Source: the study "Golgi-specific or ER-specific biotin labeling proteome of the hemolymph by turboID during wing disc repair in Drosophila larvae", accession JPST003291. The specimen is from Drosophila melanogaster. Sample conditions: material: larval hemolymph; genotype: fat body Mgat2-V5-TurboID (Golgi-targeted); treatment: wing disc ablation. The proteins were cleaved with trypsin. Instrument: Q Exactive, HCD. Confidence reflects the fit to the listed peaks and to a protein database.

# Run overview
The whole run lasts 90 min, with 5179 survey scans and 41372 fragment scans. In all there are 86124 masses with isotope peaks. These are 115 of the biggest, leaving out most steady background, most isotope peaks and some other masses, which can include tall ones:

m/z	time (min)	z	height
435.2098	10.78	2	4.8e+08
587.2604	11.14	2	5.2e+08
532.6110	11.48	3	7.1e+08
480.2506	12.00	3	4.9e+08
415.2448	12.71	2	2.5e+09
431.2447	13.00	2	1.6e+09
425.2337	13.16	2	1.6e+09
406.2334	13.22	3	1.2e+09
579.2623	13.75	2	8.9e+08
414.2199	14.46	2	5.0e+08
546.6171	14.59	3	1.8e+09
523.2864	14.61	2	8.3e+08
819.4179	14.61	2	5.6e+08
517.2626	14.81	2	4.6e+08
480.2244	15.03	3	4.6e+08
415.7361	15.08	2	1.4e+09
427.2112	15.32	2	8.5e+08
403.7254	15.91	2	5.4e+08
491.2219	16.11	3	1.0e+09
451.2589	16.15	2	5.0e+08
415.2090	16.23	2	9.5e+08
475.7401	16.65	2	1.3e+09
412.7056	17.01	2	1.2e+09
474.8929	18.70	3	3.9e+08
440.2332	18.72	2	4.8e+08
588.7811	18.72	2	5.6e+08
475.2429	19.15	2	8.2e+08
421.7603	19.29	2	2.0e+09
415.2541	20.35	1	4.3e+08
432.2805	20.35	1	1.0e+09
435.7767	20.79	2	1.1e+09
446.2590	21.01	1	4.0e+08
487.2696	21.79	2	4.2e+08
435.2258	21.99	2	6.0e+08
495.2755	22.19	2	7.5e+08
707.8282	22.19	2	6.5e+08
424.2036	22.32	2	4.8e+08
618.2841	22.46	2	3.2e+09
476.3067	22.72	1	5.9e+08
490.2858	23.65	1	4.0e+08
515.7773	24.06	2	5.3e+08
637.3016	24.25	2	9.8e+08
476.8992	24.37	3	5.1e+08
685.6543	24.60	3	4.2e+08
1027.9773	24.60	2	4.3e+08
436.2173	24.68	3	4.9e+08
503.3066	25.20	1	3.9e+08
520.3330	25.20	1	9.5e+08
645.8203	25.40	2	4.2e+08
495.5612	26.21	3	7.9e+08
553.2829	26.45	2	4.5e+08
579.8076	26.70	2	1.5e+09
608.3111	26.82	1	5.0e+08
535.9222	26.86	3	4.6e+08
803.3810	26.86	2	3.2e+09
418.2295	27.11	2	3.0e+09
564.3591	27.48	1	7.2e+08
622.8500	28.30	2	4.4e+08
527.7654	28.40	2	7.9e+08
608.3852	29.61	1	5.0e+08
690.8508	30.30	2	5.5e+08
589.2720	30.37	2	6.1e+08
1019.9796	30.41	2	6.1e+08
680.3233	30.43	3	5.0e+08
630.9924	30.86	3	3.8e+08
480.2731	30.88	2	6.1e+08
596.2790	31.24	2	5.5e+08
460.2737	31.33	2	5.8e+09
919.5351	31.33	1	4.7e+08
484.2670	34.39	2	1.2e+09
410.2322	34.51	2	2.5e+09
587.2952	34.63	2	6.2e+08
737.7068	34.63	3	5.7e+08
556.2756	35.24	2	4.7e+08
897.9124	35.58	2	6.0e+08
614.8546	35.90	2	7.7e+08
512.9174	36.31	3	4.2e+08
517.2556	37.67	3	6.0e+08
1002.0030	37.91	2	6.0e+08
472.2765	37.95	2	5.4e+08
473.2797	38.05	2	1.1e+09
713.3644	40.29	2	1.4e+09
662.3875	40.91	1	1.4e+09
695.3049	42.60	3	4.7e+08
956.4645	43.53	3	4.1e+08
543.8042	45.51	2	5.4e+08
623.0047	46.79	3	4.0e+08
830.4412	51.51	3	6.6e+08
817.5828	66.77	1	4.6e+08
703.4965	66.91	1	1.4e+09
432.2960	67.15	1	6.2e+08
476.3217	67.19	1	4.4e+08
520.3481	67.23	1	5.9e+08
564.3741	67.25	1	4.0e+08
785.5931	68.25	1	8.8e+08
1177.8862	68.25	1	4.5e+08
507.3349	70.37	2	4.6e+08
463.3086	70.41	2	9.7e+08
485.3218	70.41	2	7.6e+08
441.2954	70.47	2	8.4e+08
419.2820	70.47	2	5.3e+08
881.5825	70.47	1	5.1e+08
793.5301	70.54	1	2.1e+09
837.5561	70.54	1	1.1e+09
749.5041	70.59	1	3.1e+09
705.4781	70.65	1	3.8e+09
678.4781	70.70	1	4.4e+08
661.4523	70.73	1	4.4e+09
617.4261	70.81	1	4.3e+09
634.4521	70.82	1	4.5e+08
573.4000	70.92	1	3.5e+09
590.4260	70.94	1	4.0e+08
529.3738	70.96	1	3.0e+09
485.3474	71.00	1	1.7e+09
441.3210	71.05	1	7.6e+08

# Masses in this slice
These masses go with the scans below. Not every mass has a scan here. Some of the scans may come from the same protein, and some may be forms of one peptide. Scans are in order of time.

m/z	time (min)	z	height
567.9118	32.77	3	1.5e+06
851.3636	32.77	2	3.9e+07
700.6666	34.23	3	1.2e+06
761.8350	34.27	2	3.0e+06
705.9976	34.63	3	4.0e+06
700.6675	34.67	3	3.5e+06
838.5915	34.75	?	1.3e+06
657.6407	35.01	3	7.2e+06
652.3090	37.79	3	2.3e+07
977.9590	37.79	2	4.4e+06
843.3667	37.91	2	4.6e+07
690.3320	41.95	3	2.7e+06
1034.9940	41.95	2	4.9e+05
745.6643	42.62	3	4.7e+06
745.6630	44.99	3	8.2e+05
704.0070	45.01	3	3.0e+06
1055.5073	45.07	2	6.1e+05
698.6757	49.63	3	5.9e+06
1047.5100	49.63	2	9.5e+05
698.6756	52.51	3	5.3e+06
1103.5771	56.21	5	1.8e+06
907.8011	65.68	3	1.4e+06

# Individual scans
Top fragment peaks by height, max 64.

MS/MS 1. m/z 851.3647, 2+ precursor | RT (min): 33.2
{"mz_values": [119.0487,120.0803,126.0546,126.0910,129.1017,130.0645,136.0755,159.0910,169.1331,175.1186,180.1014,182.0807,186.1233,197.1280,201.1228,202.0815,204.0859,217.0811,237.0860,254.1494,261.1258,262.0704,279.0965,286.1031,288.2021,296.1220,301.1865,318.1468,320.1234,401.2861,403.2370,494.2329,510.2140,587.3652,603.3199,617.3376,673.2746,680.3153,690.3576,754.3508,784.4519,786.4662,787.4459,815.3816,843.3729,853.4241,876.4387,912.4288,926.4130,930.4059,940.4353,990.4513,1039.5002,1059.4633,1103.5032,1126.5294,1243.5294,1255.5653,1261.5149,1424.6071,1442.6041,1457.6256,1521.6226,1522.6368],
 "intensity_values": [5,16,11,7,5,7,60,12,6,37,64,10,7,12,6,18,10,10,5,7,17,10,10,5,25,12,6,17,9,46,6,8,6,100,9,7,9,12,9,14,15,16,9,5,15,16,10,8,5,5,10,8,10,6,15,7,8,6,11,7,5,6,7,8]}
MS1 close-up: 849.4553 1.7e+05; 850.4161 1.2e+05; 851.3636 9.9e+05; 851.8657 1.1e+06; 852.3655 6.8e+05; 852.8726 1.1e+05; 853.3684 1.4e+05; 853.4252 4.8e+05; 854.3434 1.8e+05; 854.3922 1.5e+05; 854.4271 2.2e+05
Annotated peaks:
182.0807 y1
296.1220 y2
261.1258 b2
318.1468 b3
754.3508 b7
940.4353 b8
1103.5032 b9
279.0965 y2-NH3
197.1280 b2-CH4SO
254.1494 b3-CH4SO
690.3576 b7-CH4SO
876.4387 b8-CH4SO
1039.5002 b9-CH4SO
1126.5294 b10-CH4SO
1255.5653 b11-CH4SO
136.0755 Imm-Y
159.0910 Imm-W
Best hit: LM[Oxidation]GLGEHWYSESNY - firm

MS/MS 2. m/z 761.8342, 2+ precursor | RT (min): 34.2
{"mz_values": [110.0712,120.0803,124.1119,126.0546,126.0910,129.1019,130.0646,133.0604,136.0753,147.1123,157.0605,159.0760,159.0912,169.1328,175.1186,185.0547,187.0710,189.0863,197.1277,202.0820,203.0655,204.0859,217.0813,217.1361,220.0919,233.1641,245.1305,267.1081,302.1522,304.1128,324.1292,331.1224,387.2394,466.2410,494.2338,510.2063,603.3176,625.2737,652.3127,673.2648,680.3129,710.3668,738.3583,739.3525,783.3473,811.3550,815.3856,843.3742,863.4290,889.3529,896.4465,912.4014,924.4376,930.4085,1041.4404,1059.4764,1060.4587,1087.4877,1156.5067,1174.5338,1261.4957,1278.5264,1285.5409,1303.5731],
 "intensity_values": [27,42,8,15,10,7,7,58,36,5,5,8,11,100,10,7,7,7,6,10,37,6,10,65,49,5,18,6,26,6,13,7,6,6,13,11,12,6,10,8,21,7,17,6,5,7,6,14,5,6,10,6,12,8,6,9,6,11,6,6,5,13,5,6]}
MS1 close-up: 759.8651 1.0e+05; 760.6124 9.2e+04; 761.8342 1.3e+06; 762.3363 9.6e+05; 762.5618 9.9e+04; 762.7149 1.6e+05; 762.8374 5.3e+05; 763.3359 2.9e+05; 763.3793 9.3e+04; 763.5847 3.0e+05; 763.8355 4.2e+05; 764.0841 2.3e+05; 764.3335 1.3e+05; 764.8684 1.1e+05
Annotated peaks:
133.0604 y1
220.0919 y2
1278.5264 y11
245.1305 b2
302.1522 b3
738.3583 b7
924.4376 b8
1174.5338 b10
1303.5731 b11
202.0820 y2-H2O
203.0655 y2-NH3
331.1224 y3-H2O
217.1361 a2
710.3668 a7
896.4465 a8
159.0760 int GE-CO
187.0710 int GE
189.0863 int SE-CO
217.0813 int SE
267.1081 int EH
304.1128 int SES
324.1292 int GEH
510.2063 int GEHW
110.0712 Imm-H
136.0753 Imm-Y
159.0912 Imm-W
Best hit: LMGLGEHWYSESN - firm

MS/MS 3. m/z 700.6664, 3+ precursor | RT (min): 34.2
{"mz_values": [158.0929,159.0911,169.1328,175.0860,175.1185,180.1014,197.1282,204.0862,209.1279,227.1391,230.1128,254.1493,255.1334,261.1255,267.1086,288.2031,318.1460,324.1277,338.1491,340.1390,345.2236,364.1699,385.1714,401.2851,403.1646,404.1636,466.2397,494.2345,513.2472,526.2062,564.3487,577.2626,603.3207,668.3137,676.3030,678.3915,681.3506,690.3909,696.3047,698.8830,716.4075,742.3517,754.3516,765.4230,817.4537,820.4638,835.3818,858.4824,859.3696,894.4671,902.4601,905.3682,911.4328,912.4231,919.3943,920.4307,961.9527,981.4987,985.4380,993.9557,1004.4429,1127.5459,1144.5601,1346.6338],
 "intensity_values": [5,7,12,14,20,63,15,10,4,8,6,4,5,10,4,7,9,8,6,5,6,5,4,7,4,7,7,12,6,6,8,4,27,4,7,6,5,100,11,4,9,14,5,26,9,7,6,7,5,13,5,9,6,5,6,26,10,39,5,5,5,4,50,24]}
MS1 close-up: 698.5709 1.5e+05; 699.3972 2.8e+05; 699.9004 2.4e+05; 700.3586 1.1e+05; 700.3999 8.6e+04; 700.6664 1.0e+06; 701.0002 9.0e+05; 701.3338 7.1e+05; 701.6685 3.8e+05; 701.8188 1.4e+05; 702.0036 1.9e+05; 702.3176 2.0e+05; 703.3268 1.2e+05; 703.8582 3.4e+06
Compared with scan 1, this peptide measures about 398.26 Da heavier. Recurring here: that scan's b2, b3 and b7.
Annotated peaks:
175.1185 y1
288.2031 y2
401.2851 y3
564.3487 y4
678.3915 y5
765.4230 y6
894.4671 y7
981.4987 y8
1144.5601 y9
1346.6338 y10
742.3517 y11^2
835.3818 y13^2
920.4307 y15^2
993.9557 y16^2
261.1255 b2
318.1460 b3
754.3516 b7
158.0929 y1-NH3
1127.5459 y9-NH3
911.4328 y15-H2O^2
961.9527 y16-CH4SO^2
985.4380 y16-NH3^2
197.1282 b2-CH4SO
254.1493 b3-CH4SO
324.1277 int GEH
526.2062 int GEHW[Oxidation]
159.0911 Imm-W
Best hit: LM[Oxidation]GLGEHW[Oxidation]YSESNYILR - good

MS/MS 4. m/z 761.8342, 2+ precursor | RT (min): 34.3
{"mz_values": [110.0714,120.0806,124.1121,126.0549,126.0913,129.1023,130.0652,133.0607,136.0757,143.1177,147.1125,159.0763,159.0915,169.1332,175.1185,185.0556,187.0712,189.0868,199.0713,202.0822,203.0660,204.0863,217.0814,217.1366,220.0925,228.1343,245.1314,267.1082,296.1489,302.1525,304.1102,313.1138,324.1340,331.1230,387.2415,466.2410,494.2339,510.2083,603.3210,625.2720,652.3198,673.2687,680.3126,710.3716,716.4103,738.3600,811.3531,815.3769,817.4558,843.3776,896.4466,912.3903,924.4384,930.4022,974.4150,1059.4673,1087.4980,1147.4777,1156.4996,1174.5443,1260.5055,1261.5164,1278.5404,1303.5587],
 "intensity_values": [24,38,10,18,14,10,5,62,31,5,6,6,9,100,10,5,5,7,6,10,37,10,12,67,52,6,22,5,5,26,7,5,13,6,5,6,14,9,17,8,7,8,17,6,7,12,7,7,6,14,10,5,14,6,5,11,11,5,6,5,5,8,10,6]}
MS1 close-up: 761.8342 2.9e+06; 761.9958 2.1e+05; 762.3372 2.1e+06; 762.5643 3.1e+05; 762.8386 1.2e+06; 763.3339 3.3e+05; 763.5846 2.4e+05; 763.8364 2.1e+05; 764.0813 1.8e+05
Same precursor as scan 2 and at about the same time. Shared peaks include that scan's b2, b3, b7, b8, y1, y2 and y11.
Annotated peaks:
133.0607 y1
220.0925 y2
1278.5404 y11
245.1314 b2
302.1525 b3
738.3600 b7
924.4384 b8
1087.4980 b9
202.0822 y2-H2O
203.0660 y2-NH3
331.1230 y3-H2O
1261.5164 y11-NH3
217.1366 a2
896.4466 a8
159.0763 int GE-CO
187.0712 int GE
189.0868 int SE-CO
199.0713 int SE-H2O
217.0814 int SE
228.1343 int GLG
267.1082 int EH
510.2083 int GEHW
110.0714 Imm-H
136.0757 Imm-Y
159.0915 Imm-W
Best hit: LMGLGEHWYSESN - firm

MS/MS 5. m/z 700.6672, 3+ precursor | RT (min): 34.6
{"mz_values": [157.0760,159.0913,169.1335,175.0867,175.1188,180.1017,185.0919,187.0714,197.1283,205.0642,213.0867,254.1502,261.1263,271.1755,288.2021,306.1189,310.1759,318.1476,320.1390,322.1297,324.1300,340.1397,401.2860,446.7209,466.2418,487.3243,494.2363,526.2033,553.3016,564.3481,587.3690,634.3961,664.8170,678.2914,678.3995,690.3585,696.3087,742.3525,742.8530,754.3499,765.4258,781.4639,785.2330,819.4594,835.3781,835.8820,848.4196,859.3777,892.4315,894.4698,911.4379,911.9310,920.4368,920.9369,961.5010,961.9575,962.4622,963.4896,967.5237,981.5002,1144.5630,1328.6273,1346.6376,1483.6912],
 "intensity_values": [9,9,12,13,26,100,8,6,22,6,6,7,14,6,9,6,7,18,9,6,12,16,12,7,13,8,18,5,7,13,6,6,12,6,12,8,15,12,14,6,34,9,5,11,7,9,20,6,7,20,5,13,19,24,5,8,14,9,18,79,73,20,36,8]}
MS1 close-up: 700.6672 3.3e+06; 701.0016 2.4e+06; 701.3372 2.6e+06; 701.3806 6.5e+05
Same precursor as scan 3 and at about the same time. Shared peaks include scan 3's y6, y7, y8, y9, y10, y11^2, y13^2 and y15^2.
Annotated peaks:
175.1188 y1
288.2021 y2
401.2860 y3
564.3481 y4
678.3995 y5
765.4258 y6
894.4698 y7
981.5002 y8
1144.5630 y9
1346.6376 y10
1483.6912 y11
742.3525 y11^2
835.3781 y13^2
920.4368 y15^2
261.1263 b2
318.1476 b3
754.3499 b7
271.1755 y2-NH3
963.4896 y8-H2O
1328.6273 y10-H2O
664.8170 y10-H2O^2
911.4379 y15-H2O^2
911.9310 y15-NH3^2
197.1283 b2-CH4SO
254.1502 b3-CH4SO
553.3016 b6-CH4SO
690.3585 b7-CH4SO
892.4315 b8-CH4SO
187.0714 int GE
205.0642 int M[Oxidation]G
306.1189 int GEH-H2O
324.1300 int GEH
340.1397 int HW[Oxidation]
526.2033 int GEHW[Oxidation]
159.0913 Imm-W
742.8530 y11^2 M+1
835.8820 y13^2 M+1
920.9369 y15^2 M+1
Best hit: LM[Oxidation]GLGEHW[Oxidation]YSESNYILR - good

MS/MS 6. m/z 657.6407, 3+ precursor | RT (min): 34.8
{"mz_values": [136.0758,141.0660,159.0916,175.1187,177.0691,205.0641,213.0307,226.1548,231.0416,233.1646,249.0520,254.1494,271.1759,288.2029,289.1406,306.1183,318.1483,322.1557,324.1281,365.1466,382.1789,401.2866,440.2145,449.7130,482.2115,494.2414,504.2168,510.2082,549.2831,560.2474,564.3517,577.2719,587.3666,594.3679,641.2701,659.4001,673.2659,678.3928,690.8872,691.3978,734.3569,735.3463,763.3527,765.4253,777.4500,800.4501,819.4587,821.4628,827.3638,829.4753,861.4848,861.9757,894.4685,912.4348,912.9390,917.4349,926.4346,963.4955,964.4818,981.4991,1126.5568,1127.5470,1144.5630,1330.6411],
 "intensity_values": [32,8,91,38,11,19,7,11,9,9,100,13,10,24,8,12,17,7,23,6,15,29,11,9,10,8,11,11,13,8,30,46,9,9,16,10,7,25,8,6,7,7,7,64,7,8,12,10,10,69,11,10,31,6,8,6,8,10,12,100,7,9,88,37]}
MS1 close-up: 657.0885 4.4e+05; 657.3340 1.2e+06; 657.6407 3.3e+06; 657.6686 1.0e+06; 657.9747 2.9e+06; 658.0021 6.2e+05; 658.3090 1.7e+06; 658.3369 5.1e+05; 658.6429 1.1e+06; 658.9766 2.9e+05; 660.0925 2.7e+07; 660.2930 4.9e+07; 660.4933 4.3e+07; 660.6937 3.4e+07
Against scan 3, this peptide measures about 129.08 Da lighter. Shared peaks include that scan's y2, y3, y4, y5, y6, y7, y8 and y9.
Annotated peaks:
175.1187 y1
288.2029 y2
401.2866 y3
564.3517 y4
678.3928 y5
765.4253 y6
894.4685 y7
981.4991 y8
1144.5630 y9
1330.6411 y10
734.3569 y11^2
912.4348 y15^2
205.0641 b2
318.1483 b3
504.2168 b5
641.2701 b6
271.1759 y2-NH3
963.4955 y8-H2O
964.4818 y8-NH3
1126.5568 y9-H2O
141.0660 b2-CH4SO
254.1494 b3-CH4SO
440.2145 b5-CH4SO
577.2719 b6-CH4SO
763.3527 b7-CH4SO
177.0691 a2
306.1183 int GEH-H2O
324.1281 int GEH
365.1466 int SNY
510.2082 int GEHW
136.0758 Imm-Y
159.0916 Imm-W
912.9390 y15^2 M+1
Best hit: M[Oxidation]GLGEHWYSESNYILR - firm

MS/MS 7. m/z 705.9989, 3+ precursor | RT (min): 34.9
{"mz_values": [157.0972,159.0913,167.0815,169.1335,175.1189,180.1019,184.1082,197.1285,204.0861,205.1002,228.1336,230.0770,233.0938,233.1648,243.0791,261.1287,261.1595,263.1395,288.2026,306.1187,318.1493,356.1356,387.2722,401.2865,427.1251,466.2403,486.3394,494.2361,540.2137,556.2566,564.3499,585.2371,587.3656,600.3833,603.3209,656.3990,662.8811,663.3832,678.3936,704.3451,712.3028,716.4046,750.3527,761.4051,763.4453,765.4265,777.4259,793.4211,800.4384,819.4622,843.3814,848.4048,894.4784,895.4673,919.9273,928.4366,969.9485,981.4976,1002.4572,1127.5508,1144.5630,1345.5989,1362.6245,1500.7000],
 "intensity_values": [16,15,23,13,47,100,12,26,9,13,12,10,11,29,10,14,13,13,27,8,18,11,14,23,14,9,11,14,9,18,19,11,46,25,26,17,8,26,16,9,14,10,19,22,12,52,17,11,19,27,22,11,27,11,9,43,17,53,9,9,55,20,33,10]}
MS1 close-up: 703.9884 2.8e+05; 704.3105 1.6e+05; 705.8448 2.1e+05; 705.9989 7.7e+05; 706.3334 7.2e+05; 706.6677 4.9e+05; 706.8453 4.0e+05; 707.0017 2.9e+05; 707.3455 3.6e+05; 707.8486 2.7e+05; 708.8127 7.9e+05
Compared with scan 5, this peptide measures about 16.00 Da heavier. The peaks in common include that scan's y1, y2, y3, y4, y5, y6, y8 and y9. Shifted by that mass, divided by the ion's charge: that scan's y10 to 1362.6245, y11^2 to 750.3527, y13^2 to 843.3814, y15^2 to 928.4366.
Annotated peaks:
175.1189 y1
288.2026 y2
401.2865 y3
564.3499 y4
678.3936 y5
765.4265 y6
981.4976 y8
1144.5630 y9
1362.6245 y10
750.3527 y11^2
843.3814 y13^2
928.4366 y15^2
261.1287 b2
318.1493 b3
1345.5989 y10-NH3
919.9273 y15-NH3^2
197.1285 b2-CH4SO
228.1336 int GLG
356.1356 int HW[Dioxidation]
159.0913 Imm-W
Best hit: LM[Oxidation]GLGEHW[Dioxidation]YSESNYILR - good

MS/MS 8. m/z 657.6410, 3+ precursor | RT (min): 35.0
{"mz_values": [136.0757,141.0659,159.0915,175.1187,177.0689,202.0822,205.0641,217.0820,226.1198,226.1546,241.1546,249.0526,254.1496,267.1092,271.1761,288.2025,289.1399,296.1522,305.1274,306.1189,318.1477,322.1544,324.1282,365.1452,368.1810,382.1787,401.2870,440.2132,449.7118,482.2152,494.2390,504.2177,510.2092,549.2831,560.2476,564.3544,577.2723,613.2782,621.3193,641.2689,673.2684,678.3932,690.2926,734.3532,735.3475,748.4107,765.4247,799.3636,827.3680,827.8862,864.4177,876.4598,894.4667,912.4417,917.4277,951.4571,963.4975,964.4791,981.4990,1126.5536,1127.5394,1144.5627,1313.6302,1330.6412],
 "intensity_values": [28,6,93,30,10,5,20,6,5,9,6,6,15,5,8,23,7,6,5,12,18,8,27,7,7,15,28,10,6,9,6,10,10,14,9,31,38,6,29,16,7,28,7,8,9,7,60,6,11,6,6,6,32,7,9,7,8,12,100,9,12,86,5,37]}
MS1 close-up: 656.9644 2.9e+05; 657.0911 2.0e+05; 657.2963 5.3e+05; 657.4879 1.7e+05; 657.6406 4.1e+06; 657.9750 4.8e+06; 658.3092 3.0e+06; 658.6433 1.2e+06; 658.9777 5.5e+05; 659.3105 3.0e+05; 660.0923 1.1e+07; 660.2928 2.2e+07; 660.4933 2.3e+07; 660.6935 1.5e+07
Same precursor as scan 6 and at about the same time. The peaks in common include that scan's y5, y6, y7, y8, y9, y10, y11^2 and y15^2.
Annotated peaks:
175.1187 y1
288.2025 y2
401.2870 y3
564.3544 y4
678.3932 y5
765.4247 y6
894.4667 y7
981.4990 y8
1144.5627 y9
1330.6412 y10
734.3532 y11^2
912.4417 y15^2
205.0641 b2
318.1477 b3
641.2689 b6
271.1761 y2-NH3
876.4598 y7-H2O
963.4975 y8-H2O
964.4791 y8-NH3
1126.5536 y9-H2O
1127.5394 y9-NH3
141.0659 b2-CH4SO
254.1496 b3-CH4SO
440.2132 b5-CH4SO
577.2723 b6-CH4SO
177.0689 a2
613.2782 a6
202.0822 int SN
217.0820 int SE
267.1092 int EH
306.1189 int GEH-H2O
324.1282 int GEH
365.1452 int SNY
510.2092 int GEHW
136.0757 Imm-Y
159.0915 Imm-W
Best hit: M[Oxidation]GLGEHWYSESNYILR - firm

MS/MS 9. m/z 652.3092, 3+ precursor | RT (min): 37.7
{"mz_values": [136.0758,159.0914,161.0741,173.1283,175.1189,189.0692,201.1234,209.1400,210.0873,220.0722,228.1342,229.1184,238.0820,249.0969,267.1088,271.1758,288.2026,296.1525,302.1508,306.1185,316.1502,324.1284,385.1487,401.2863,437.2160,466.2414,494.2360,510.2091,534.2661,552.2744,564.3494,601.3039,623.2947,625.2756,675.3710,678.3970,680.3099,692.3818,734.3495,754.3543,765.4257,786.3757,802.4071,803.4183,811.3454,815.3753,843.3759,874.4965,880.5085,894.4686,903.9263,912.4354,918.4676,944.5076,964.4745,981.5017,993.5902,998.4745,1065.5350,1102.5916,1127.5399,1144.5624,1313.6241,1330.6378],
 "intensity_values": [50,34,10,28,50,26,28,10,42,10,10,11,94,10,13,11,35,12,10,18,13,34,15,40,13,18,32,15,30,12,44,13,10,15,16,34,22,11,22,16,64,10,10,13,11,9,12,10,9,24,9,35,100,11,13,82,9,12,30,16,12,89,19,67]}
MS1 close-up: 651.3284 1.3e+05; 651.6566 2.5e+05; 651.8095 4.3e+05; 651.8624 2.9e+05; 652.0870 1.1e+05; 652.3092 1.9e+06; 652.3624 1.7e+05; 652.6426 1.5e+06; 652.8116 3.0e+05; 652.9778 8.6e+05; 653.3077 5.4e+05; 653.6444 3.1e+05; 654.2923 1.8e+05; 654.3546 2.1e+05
Relative to scan 6, the neutral mass is about 15.99 Da lighter. Shared peaks include scan 6's y5, y6, y7, y8, y9, y10, y11^2 and y15^2. Shifted by that mass: scan 6's b2 to 189.0692, b3 to 302.1508, b6 to 625.2756.
Annotated peaks:
175.1189 y1
288.2026 y2
401.2863 y3
564.3494 y4
678.3970 y5
765.4257 y6
894.4686 y7
981.5017 y8
1144.5624 y9
1330.6378 y10
734.3495 y11^2
912.4354 y15^2
189.0692 b2
302.1508 b3
625.2756 b6
811.3454 b7
271.1758 y2-NH3
964.4745 y8-NH3
1127.5399 y9-NH3
1313.6241 y10-NH3
903.9263 y15-NH3^2
161.0741 a2
228.1342 int GLG
249.0969 int EH-H2O
267.1088 int EH
306.1185 int GEH-H2O
324.1284 int GEH
437.2160 int LGEH
510.2091 int GEHW
136.0758 Imm-Y
159.0914 Imm-W
Best hit: MGLGEHWYSESNYILR - firm

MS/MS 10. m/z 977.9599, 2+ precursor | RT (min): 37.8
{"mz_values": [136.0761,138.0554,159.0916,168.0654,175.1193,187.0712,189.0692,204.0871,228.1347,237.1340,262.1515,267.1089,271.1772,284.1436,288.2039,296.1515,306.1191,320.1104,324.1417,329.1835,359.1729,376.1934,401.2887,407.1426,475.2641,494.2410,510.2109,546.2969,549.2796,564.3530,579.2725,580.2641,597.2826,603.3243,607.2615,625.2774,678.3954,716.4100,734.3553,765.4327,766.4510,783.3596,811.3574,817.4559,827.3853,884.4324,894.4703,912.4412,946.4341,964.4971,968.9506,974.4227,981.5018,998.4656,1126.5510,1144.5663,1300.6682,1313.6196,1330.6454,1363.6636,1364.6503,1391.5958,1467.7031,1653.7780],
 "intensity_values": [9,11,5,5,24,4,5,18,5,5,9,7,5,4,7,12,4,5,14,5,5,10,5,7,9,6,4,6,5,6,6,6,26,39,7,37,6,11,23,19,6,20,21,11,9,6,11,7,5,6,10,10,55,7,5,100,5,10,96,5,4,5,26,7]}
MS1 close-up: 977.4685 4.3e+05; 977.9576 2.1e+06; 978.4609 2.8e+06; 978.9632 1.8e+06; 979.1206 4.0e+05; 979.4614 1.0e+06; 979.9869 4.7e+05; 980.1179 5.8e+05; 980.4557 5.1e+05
Same neutral mass as scan 9, in a different charge state and at about the same time. The peaks in common include that scan's y5, y6, y7, y8, y9, y10, y11^2 and y15^2.
Annotated peaks:
175.1193 y1
288.2039 y2
401.2887 y3
564.3530 y4
678.3954 y5
765.4327 y6
894.4703 y7
981.5018 y8
1144.5663 y9
1330.6454 y10
1467.7031 y11
734.3553 y11^2
1653.7780 y13
827.3853 y13^2
912.4412 y15^2
189.0692 b2
359.1729 b4
625.2774 b6
811.3574 b7
974.4227 b8
271.1772 y2-NH3
1126.5510 y9-H2O
1313.6196 y10-NH3
284.1436 b3-H2O
607.2615 b6-H2O
597.2826 a6
783.3596 a7
968.9506 p-H2O^2
187.0712 int GE
228.1347 int GLG
267.1089 int EH
510.2109 int GEHW
136.0761 Imm-Y
159.0916 Imm-W
Best hit: MGLGEHWYSESNYILR - firm

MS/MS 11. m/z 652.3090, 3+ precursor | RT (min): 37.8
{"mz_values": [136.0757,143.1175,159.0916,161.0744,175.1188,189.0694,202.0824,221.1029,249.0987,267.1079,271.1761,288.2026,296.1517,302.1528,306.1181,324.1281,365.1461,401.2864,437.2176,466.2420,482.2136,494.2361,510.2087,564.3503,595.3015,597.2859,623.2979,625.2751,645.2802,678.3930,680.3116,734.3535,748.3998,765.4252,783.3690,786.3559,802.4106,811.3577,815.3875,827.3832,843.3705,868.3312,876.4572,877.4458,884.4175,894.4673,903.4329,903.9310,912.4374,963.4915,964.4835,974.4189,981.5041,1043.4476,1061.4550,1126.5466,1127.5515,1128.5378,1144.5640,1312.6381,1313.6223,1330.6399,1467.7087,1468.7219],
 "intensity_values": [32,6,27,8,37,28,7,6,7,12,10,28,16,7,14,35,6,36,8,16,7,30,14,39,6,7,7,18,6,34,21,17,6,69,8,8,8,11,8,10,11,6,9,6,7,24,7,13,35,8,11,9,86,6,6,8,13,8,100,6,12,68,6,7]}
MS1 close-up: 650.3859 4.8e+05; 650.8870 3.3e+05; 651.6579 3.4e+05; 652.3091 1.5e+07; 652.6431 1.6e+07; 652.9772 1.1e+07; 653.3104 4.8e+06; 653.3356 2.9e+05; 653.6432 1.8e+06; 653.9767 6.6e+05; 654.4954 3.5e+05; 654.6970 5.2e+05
Same neutral mass as scan 10, at another charge and at about the same time. The peaks in common include that scan's y7, y8, y9, y10, y11, y11^2, y13^2 and y15^2.
Annotated peaks:
175.1188 y1
288.2026 y2
401.2864 y3
564.3503 y4
678.3930 y5
765.4252 y6
894.4673 y7
981.5041 y8
1144.5640 y9
1330.6399 y10
1467.7087 y11
734.3535 y11^2
827.3832 y13^2
912.4374 y15^2
189.0694 b2
302.1528 b3
625.2751 b6
811.3577 b7
974.4189 b8
1061.4550 b9
271.1761 y2-NH3
748.3998 y6-NH3
876.4572 y7-H2O
877.4458 y7-NH3
963.4915 y8-H2O
1126.5466 y9-H2O
1312.6381 y10-H2O
1313.6223 y10-NH3
903.4329 y15-H2O^2
903.9310 y15-NH3^2
1043.4476 b9-H2O
161.0744 a2
202.0824 int SN
249.0987 int EH-H2O
267.1079 int EH
306.1181 int GEH-H2O
324.1281 int GEH
365.1461 int SNY
437.2176 int LGEH
510.2087 int GEHW
136.0757 Imm-Y
159.0916 Imm-W
1468.7219 y11 M+1
Best hit: MGLGEHWYSESNYILR - firm

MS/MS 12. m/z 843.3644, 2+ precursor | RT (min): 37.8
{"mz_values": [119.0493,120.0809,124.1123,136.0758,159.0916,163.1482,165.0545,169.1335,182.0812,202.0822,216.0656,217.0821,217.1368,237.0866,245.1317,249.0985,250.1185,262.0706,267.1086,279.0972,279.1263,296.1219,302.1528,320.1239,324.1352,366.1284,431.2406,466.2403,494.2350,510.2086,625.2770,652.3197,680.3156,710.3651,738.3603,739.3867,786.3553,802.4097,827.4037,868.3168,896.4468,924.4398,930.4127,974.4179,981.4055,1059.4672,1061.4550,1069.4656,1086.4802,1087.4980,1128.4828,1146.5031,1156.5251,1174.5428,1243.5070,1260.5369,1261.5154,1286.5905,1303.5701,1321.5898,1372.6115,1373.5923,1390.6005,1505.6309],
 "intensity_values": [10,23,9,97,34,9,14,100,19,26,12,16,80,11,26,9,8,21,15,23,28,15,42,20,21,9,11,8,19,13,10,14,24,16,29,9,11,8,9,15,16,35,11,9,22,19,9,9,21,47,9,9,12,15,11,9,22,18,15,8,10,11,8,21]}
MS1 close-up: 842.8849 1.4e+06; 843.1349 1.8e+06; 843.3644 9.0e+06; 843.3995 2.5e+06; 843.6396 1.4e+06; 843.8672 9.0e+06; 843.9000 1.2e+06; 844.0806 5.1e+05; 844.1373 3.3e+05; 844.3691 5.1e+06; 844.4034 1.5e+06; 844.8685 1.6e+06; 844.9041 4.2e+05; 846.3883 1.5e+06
Relative to scan 1, the neutral mass is about 16.00 Da lighter. The peaks in common include that scan's y1 and y2. Shifted by that mass: that scan's b2 to 245.1317, b3 to 302.1528, b7 to 738.3603, b8 to 924.4398, b9 to 1087.4980.
Annotated peaks:
182.0812 y1
296.1219 y2
245.1317 b2
302.1528 b3
738.3603 b7
924.4398 b8
1087.4980 b9
1174.5428 b10
1303.5701 b11
1390.6005 b12
279.0972 y2-NH3
366.1284 y3-NH3
1156.5251 b10-H2O
1372.6115 b12-H2O
217.1368 a2
710.3651 a7
896.4468 a8
202.0822 int SN
217.0821 int SE
249.0985 int EH-H2O
267.1086 int EH
510.2086 int GEHW
136.0758 Imm-Y
159.0916 Imm-W
Best hit: LMGLGEHWYSESNY - firm

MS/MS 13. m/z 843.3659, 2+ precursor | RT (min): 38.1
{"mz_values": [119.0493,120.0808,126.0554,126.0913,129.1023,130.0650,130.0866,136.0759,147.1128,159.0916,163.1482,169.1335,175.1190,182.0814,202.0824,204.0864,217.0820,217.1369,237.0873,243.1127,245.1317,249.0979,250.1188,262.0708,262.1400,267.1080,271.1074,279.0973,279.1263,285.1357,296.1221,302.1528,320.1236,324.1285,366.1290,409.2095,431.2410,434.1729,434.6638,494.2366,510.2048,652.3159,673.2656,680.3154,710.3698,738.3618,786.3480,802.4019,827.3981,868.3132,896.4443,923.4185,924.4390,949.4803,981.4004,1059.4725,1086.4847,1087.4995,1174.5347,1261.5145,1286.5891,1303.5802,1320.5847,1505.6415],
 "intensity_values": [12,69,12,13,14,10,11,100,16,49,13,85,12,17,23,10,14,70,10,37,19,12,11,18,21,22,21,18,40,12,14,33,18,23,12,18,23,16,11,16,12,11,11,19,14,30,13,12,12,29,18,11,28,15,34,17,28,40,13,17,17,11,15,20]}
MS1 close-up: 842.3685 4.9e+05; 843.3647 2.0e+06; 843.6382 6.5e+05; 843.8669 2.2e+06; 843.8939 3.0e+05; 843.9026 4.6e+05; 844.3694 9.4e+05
The same precursor as scan 12 and at about the same time. Recurring here: scan 12's b3, b7, b8, b9, b10, b11, y1 and y2.
Annotated peaks:
182.0814 y1
296.1221 y2
245.1317 b2
302.1528 b3
738.3618 b7
924.4390 b8
1087.4995 b9
1174.5347 b10
1303.5802 b11
279.0973 y2-NH3
366.1290 y3-NH3
217.1369 a2
710.3698 a7
896.4443 a8
324.1285 int GEH
136.0759 Imm-Y
159.0916 Imm-W
Best hit: LMGLGEHWYSESNY - firm

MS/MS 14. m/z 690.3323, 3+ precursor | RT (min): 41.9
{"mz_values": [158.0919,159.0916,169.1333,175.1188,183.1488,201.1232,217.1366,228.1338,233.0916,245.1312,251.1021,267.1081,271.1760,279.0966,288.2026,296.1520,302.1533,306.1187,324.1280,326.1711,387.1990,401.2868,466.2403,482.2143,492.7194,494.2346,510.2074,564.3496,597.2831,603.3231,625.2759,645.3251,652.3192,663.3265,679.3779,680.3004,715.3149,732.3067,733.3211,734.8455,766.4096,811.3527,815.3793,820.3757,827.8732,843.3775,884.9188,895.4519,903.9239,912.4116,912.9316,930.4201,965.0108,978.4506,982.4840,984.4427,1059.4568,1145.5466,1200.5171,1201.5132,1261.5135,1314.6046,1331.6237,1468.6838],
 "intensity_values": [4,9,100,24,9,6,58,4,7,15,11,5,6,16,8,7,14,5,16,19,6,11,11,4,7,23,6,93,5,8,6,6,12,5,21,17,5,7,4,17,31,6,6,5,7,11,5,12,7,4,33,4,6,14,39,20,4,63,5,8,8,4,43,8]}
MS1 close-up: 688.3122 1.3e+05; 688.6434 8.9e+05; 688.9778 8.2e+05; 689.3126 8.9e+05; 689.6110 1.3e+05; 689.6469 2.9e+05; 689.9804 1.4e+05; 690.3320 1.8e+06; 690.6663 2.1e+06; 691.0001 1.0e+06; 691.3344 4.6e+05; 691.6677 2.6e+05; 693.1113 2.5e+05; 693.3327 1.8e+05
Compared with scan 3, the neutral mass is about 31.00 Da lighter. Shared peaks include that scan's y1, y2, y3 and y4. Moved by the same mass, divided by the ion's charge: scan 3's y16^2 to 978.4506.
Annotated peaks:
175.1188 y1
288.2026 y2
401.2868 y3
564.3496 y4
679.3779 y5
766.4096 y6
895.4519 y7
982.4840 y8
1145.5466 y9
1331.6237 y10
1468.6838 y11
734.8455 y11^2
827.8732 y13^2
912.9316 y15^2
978.4506 y16^2
245.1312 b2
302.1533 b3
158.0919 y1-NH3
271.1760 y2-NH3
1314.6046 y10-NH3
903.9239 y15-H2O^2
217.1366 a2
228.1338 int GLG
233.0916 int YS-H2O
251.1021 int YS
267.1081 int EH
279.0966 int N[Deamidated]Y
306.1187 int GEH-H2O
324.1280 int GEH
510.2074 int GEHW
159.0916 Imm-W
Best hit: LMGLGEHWYSESN[Deamidated]YILR - firm

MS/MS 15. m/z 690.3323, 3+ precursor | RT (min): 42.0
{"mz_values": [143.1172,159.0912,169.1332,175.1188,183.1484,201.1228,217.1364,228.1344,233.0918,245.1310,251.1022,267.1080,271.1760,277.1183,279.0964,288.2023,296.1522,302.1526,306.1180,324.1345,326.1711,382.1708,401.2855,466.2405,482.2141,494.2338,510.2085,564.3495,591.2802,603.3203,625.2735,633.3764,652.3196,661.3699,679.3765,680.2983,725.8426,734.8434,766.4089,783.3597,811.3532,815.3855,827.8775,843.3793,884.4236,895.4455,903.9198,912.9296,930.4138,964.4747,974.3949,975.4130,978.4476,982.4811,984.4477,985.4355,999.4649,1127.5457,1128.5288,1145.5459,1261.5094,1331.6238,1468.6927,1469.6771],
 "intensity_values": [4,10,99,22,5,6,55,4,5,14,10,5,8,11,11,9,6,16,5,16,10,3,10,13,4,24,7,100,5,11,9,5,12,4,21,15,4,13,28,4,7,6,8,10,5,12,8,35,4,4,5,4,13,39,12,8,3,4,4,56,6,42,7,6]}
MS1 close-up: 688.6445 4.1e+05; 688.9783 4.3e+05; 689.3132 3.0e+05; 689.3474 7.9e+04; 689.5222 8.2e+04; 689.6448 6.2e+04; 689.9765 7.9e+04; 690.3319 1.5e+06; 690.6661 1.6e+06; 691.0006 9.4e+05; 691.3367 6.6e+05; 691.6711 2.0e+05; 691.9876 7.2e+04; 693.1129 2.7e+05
Same precursor as scan 14 and at about the same time. The peaks in common include scan 14's y8, y9, y10, y11, y11^2, y13^2, y15^2 and y16^2.
Annotated peaks:
175.1188 y1
288.2023 y2
401.2855 y3
564.3495 y4
679.3765 y5
766.4089 y6
895.4455 y7
982.4811 y8
1145.5459 y9
1331.6238 y10
1468.6927 y11
734.8434 y11^2
827.8775 y13^2
884.4236 y14^2
912.9296 y15^2
978.4476 y16^2
245.1310 b2
302.1526 b3
271.1760 y2-NH3
964.4747 y8-H2O
1128.5288 y9-NH3
725.8426 y11-H2O^2
903.9198 y15-H2O^2
217.1364 a2
228.1344 int GLG
233.0918 int YS-H2O
251.1022 int YS
267.1080 int EH
279.0964 int N[Deamidated]Y
510.2085 int GEHW
159.0912 Imm-W
Best hit: LMGLGEHWYSESN[Deamidated]YILR - firm

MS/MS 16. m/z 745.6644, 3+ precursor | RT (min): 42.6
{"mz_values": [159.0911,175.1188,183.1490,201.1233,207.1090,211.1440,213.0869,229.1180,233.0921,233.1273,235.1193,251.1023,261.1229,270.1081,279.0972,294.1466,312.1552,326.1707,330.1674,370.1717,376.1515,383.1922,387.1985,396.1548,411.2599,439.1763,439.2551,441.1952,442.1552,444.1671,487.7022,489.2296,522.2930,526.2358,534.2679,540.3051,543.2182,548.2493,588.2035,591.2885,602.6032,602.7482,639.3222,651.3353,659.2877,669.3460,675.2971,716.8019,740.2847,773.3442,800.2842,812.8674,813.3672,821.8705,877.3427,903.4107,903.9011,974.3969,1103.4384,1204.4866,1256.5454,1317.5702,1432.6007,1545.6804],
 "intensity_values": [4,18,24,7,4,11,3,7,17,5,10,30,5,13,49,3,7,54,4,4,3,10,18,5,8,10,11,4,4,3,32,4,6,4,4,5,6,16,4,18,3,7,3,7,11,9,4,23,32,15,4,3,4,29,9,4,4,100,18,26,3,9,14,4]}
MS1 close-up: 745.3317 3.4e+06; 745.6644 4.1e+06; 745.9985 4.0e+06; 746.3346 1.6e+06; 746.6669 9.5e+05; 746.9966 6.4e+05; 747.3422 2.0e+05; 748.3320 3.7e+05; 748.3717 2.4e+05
Annotated peaks:
294.1466 y2
526.2358 y4
639.3222 y5
270.1081 b2
383.1922 b3
675.2971 b5
159.0911 Imm-W
Best hit: [Delta:H(2)C(2)]-ENIYEYNQESNWLTMM[Oxidation]K - speculative / [Delta:H(2)C(2)]-ENIYEYNQESNWLTM[Oxidation]MK - speculative

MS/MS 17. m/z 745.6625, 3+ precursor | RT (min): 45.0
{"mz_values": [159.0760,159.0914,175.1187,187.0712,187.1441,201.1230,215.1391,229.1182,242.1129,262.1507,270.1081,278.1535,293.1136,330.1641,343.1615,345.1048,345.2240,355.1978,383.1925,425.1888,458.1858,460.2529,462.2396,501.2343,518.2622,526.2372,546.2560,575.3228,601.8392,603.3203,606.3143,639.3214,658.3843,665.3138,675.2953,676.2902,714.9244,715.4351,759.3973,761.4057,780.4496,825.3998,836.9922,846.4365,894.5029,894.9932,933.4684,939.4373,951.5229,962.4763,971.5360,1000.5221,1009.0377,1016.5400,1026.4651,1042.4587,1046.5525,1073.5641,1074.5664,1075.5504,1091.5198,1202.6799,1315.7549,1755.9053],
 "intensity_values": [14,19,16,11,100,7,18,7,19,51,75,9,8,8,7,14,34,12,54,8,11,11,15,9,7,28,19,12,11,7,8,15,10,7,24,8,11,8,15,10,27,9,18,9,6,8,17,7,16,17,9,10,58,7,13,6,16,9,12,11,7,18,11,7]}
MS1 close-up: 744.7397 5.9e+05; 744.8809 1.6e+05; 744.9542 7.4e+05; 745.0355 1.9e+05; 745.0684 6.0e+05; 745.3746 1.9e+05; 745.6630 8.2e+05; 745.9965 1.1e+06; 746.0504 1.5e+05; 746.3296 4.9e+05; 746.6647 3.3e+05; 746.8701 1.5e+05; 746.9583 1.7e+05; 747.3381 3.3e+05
Annotated peaks:
278.1535 y2
425.1888 y3
526.2372 y4
639.3214 y5
825.3998 y6
939.4373 y7
1026.4651 y8
270.1081 b2
383.1925 b3
546.2560 b4
675.2953 b5
462.2396 y4-CH4SO
575.3228 y5-CH4SO
761.4057 y6-CH4SO
962.4763 y8-CH4SO
1091.5198 y9-CH4SO
242.1129 a2
355.1978 a3
518.2622 a4
159.0914 Imm-W
Best hit: [Delta:H(2)C(2)]-ENIYEYNQESNWLTM[Oxidation]MK - good

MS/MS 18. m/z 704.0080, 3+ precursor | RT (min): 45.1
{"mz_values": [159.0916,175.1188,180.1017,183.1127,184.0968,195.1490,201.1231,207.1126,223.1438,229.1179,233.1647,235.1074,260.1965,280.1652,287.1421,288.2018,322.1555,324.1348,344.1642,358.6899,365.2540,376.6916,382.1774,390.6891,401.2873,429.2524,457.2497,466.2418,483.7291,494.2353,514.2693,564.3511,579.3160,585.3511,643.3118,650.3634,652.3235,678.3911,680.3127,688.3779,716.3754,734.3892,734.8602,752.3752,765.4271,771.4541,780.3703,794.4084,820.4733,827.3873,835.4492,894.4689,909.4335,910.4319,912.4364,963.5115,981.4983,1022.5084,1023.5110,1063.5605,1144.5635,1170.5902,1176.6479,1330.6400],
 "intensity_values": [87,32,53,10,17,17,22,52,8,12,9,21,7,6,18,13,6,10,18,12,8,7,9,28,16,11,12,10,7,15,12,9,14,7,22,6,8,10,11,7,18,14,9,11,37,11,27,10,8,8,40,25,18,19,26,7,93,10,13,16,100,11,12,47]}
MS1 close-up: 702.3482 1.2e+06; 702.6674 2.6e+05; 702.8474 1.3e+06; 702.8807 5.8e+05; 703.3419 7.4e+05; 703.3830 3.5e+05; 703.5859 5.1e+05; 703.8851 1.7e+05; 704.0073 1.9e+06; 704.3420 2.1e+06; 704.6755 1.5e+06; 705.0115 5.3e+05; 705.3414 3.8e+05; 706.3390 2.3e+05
Compared with scan 5, the neutral mass is about 10.02 Da heavier. Recurring here: scan 5's y2, y3, y4, y5, y6, y7, y8 and y9.
Annotated peaks:
175.1188 y1
288.2018 y2
401.2873 y3
564.3511 y4
678.3911 y5
765.4271 y6
894.4689 y7
981.4983 y8
1144.5635 y9
1330.6400 y10
827.3873 y13^2
912.4364 y15^2
287.1421 b2
344.1642 b3
457.2497 b4
514.2693 b5
643.3118 b6
780.3703 b7
390.6891 b7^2
483.7291 b8^2
223.1438 b2-CH4SO
280.1652 b3-CH4SO
579.3160 b6-CH4SO
716.3754 b7-CH4SO
429.2524 a4
752.3752 a7
159.0916 Imm-W
Best hit: [Delta:H(2)C(2)]-LM[Oxidation]GLGEHWYSESNYILR - good

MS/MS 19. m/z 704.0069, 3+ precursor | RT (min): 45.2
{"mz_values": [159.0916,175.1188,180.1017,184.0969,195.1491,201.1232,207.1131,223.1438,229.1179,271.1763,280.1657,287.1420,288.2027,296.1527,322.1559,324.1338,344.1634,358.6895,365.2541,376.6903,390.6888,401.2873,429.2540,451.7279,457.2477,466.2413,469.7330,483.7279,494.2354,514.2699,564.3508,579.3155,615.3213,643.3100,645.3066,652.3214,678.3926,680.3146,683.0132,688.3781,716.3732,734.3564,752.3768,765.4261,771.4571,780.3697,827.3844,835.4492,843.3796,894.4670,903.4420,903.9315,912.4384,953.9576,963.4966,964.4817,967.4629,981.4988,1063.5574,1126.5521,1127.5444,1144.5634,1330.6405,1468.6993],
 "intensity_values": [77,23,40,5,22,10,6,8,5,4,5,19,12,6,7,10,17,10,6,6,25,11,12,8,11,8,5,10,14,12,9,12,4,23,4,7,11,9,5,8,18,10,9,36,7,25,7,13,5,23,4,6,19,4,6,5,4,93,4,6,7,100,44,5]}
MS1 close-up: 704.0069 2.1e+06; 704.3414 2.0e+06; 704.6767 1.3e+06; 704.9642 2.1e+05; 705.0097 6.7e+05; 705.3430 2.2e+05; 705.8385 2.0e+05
Same precursor as scan 18 and at about the same time. Recurring here: that scan's y5, y6, y7, y8, y9, y10, y13^2 and y15^2.
Annotated peaks:
175.1188 y1
288.2027 y2
401.2873 y3
564.3508 y4
678.3926 y5
765.4261 y6
894.4670 y7
981.4988 y8
1144.5634 y9
1330.6405 y10
734.3564 y11^2
827.3844 y13^2
912.4384 y15^2
287.1420 b2
344.1634 b3
457.2477 b4
514.2699 b5
643.3100 b6
780.3697 b7
390.6888 b7^2
483.7279 b8^2
271.1763 y2-NH3
963.4966 y8-H2O
1126.5521 y9-H2O
1127.5444 y9-NH3
903.9315 y15-NH3^2
223.1438 b2-CH4SO
280.1657 b3-CH4SO
579.3155 b6-CH4SO
716.3732 b7-CH4SO
429.2540 a4
752.3768 a7
159.0916 Imm-W
Best hit: [Delta:H(2)C(2)]-LM[Oxidation]GLGEHWYSESNYILR - good

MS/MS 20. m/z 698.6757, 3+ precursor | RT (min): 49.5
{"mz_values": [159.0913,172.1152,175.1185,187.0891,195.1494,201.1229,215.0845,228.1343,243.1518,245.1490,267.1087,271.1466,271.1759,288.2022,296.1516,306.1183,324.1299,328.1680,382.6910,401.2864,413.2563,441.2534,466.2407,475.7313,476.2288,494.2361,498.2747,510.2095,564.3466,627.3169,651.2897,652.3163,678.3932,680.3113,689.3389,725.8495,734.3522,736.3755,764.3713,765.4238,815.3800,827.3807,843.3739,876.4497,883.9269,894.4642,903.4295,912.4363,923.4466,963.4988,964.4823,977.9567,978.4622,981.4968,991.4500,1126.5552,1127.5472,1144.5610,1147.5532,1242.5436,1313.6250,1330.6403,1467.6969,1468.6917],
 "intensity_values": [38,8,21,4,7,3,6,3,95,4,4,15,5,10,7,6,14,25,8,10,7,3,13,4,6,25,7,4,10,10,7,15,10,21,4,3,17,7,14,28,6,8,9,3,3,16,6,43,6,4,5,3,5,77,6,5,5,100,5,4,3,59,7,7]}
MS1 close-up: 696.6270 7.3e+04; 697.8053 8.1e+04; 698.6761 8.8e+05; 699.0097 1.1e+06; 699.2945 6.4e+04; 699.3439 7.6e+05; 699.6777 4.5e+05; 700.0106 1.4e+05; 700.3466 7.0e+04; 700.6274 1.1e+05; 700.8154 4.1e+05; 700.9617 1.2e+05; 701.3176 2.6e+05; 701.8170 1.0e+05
Against scan 19, this peptide measures about 15.99 Da lighter. Shared peaks include that scan's y6, y7, y8, y9, y10, y11^2, y13^2 and y15^2. Shifted by that mass: scan 19's b2 to 271.1466, b3 to 328.1680, b4 to 441.2534, b5 to 498.2747, b6 to 627.3169.
Annotated peaks:
175.1185 y1
288.2022 y2
401.2864 y3
564.3466 y4
678.3932 y5
765.4238 y6
894.4642 y7
981.4968 y8
1144.5610 y9
1330.6403 y10
1467.6969 y11
734.3522 y11^2
827.3807 y13^2
883.9269 y14^2
912.4363 y15^2
977.9567 y16^2
271.1466 b2
328.1680 b3
441.2534 b4
498.2747 b5
627.3169 b6
764.3713 b7
382.6910 b7^2
475.7313 b8^2
271.1759 y2-NH3
876.4497 y7-H2O
1126.5552 y9-H2O
903.4295 y15-H2O^2
243.1518 a2
413.2563 a4
736.3755 a7
228.1343 int GLG
267.1087 int EH
306.1183 int GEH-H2O
324.1299 int GEH
510.2095 int GEHW
159.0913 Imm-W
978.4622 y16^2 M+1
1468.6917 y11 M+1
Best hit: [Delta:H(2)C(2)]-LMGLGEHWYSESNYILR - good

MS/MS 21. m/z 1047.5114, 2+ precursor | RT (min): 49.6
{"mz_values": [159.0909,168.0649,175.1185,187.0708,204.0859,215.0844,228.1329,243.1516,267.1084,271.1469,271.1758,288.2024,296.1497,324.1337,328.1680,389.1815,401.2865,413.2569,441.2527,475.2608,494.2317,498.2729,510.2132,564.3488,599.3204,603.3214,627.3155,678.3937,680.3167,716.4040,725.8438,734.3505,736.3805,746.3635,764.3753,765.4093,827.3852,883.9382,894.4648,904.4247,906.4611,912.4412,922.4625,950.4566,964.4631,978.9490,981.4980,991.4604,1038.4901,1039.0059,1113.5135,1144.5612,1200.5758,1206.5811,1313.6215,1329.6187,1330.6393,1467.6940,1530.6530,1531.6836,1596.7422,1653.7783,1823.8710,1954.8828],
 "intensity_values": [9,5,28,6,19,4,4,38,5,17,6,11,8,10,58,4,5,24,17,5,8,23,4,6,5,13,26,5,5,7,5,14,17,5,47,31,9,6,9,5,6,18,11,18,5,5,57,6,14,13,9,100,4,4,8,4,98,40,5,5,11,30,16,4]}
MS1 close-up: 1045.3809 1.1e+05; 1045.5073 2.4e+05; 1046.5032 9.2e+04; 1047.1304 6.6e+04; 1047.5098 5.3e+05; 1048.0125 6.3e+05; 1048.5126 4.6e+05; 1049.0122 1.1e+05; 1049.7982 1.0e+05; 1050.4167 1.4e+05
The same neutral mass as scan 20, in a different charge state and at about the same time. The peaks in common include scan 20's y7, y8, y9, y10, y11, y11^2, y13^2 and y15^2.
Annotated peaks:
175.1185 y1
288.2024 y2
401.2865 y3
564.3488 y4
678.3937 y5
894.4648 y7
981.4980 y8
1144.5612 y9
1330.6393 y10
1467.6940 y11
734.3505 y11^2
1596.7422 y12
827.3852 y13^2
1823.8710 y15
912.4412 y15^2
271.1469 b2
328.1680 b3
441.2527 b4
498.2729 b5
627.3155 b6
764.3753 b7
950.4566 b8
1113.5135 b9
1530.6530 b13
271.1758 y2-NH3
964.4631 y8-NH3
1313.6215 y10-NH3
725.8438 y11-NH3^2
746.3635 b7-H2O
243.1516 a2
413.2569 a4
599.3204 a6
736.3805 a7
922.4625 a8
187.0708 int GE
228.1329 int GLG
267.1084 int EH
159.0909 Imm-W
Best hit: [Delta:H(2)C(2)]-LMGLGEHWYSESNYILR - good

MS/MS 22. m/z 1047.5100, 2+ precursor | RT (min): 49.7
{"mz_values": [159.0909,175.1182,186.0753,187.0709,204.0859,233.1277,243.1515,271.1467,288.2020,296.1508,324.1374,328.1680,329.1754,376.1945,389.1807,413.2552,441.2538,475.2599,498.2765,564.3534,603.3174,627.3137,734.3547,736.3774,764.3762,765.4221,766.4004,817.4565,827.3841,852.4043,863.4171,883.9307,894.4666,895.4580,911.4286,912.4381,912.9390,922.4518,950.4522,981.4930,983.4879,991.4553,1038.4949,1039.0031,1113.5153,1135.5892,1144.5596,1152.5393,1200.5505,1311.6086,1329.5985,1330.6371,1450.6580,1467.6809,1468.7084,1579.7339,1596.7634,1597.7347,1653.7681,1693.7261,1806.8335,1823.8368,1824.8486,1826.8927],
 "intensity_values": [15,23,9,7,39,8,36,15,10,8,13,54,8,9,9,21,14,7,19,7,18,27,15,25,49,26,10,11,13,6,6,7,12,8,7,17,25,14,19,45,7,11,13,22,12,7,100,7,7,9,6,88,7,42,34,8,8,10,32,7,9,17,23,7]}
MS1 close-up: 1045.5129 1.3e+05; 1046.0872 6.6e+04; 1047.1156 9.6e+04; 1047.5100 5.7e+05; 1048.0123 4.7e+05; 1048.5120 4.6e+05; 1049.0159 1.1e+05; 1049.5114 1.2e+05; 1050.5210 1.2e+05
Same neutral mass as scan 20, at another charge and at about the same time. The peaks in common include scan 20's y8, y9, y10, y11, y11^2, y13^2, y14^2 and y15^2.
Annotated peaks:
175.1182 y1
288.2020 y2
564.3534 y4
765.4221 y6
894.4666 y7
981.4930 y8
1144.5596 y9
1330.6371 y10
1467.6809 y11
734.3547 y11^2
1596.7634 y12
1653.7681 y13
827.3841 y13^2
883.9307 y14^2
1823.8368 y15
912.4381 y15^2
271.1467 b2
328.1680 b3
441.2538 b4
498.2765 b5
627.3137 b6
764.3762 b7
950.4522 b8
1113.5153 b9
1200.5505 b10
1329.5985 b11
1693.7261 b14
1806.8335 b15
1450.6580 y11-NH3
1579.7339 y12-NH3
243.1515 a2
413.2552 a4
736.3774 a7
922.4518 a8
1038.4949 p-H2O^2
1039.0031 p-NH3^2
187.0709 int GE
159.0909 Imm-W
912.9390 y15^2 M+1
1824.8486 y15 M+1
Best hit: [Delta:H(2)C(2)]-LMGLGEHWYSESNYILR - fair

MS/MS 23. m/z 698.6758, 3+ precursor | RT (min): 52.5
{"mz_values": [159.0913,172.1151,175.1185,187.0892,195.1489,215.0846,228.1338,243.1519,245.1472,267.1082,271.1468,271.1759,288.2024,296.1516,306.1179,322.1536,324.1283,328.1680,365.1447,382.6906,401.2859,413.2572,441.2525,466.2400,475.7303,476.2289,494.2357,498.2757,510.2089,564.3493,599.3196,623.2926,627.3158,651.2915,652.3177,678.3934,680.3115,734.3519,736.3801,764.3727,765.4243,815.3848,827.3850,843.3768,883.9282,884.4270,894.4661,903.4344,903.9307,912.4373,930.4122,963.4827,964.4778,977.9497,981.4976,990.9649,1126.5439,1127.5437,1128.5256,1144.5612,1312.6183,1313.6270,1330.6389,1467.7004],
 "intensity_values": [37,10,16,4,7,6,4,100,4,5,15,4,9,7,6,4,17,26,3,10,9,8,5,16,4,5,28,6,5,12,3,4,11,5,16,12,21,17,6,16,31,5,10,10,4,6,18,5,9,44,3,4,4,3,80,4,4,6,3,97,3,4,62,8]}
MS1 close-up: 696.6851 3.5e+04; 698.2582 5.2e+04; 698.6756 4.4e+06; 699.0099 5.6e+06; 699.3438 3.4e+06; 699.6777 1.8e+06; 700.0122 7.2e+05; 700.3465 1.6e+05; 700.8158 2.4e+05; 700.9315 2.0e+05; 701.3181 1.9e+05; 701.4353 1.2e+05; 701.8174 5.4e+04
The same precursor as scan 20, but 3 min later. Shared peaks include scan 20's y9, y10, y11, y11^2, y13^2, y14^2, y15^2 and y16^2.
Annotated peaks:
175.1185 y1
288.2024 y2
401.2859 y3
564.3493 y4
678.3934 y5
765.4243 y6
894.4661 y7
981.4976 y8
1144.5612 y9
1330.6389 y10
1467.7004 y11
734.3519 y11^2
827.3850 y13^2
883.9282 y14^2
912.4373 y15^2
977.9497 y16^2
271.1468 b2
328.1680 b3
441.2525 b4
498.2757 b5
627.3158 b6
764.3727 b7
382.6906 b7^2
475.7303 b8^2
271.1759 y2-NH3
963.4827 y8-H2O
964.4778 y8-NH3
1126.5439 y9-H2O
1127.5437 y9-NH3
1312.6183 y10-H2O
903.4344 y15-H2O^2
903.9307 y15-NH3^2
243.1519 a2
413.2572 a4
599.3196 a6
736.3801 a7
228.1338 int GLG
267.1082 int EH
306.1179 int GEH-H2O
324.1283 int GEH
365.1447 int SNY
510.2089 int GEHW
159.0913 Imm-W
884.4270 y14^2 M+1
1313.6270 y10-H2O M+1
Best hit: [Delta:H(2)C(2)]-LMGLGEHWYSESNYILR - fair

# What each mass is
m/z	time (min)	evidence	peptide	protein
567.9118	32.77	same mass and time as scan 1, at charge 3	LM[Oxidation]GLGEHWYSESNY	Lsp1alpha
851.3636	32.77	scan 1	LM[Oxidation]GLGEHWYSESNY	Lsp1alpha
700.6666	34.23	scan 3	LM[Oxidation]GLGEHW[Oxidation]YSESNYILR	Lsp1alpha
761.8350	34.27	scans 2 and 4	LMGLGEHWYSESN	Lsp1alpha
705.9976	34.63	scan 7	LM[Oxidation]GLGEHW[Dioxidation]YSESNYILR	Lsp1alpha
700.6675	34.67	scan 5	LM[Oxidation]GLGEHW[Oxidation]YSESNYILR	Lsp1alpha
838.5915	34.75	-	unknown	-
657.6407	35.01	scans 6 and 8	M[Oxidation]GLGEHWYSESNYILR	Lsp1alpha
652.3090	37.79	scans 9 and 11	MGLGEHWYSESNYILR	Lsp1alpha
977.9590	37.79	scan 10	MGLGEHWYSESNYILR	Lsp1alpha
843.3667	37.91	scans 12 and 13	LMGLGEHWYSESNY	Lsp1alpha
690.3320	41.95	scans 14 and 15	LMGLGEHWYSESN[Deamidated]YILR	Lsp1alpha
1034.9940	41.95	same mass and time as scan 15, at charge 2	LMGLGEHWYSESN[Deamidated]YILR	Lsp1alpha
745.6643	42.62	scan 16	[Delta:H(2)C(2)]-ENIYEYNQESNWLTMM[Oxidation]K (only a guess)	Lsp1alpha, if the peptide is right
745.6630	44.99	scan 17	[Delta:H(2)C(2)]-ENIYEYNQESNWLTM[Oxidation]MK	Lsp1alpha
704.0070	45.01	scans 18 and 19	[Delta:H(2)C(2)]-LM[Oxidation]GLGEHWYSESNYILR	Lsp1alpha
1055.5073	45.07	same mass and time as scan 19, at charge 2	[Delta:H(2)C(2)]-LM[Oxidation]GLGEHWYSESNYILR	Lsp1alpha
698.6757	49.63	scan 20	[Delta:H(2)C(2)]-LMGLGEHWYSESNYILR	Lsp1alpha
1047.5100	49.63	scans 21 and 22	[Delta:H(2)C(2)]-LMGLGEHWYSESNYILR	Lsp1alpha
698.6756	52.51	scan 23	[Delta:H(2)C(2)]-LMGLGEHWYSESNYILR (uncertain)	Lsp1alpha, if the peptide is right
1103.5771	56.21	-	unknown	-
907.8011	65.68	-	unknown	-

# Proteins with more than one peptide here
- Scans 1, 2, 3, 4, 5, 6, 7, 8, 9, 10, 11, 12, 13, 14, 15, 17, 18, 19, 20 and 21: 5 peptides of Larval serum protein 1 alpha chain (Lsp1alpha, P11995). These scans cover residues 257-290 of its 816 residues. Scans 16, 22 and 23 may belong here too.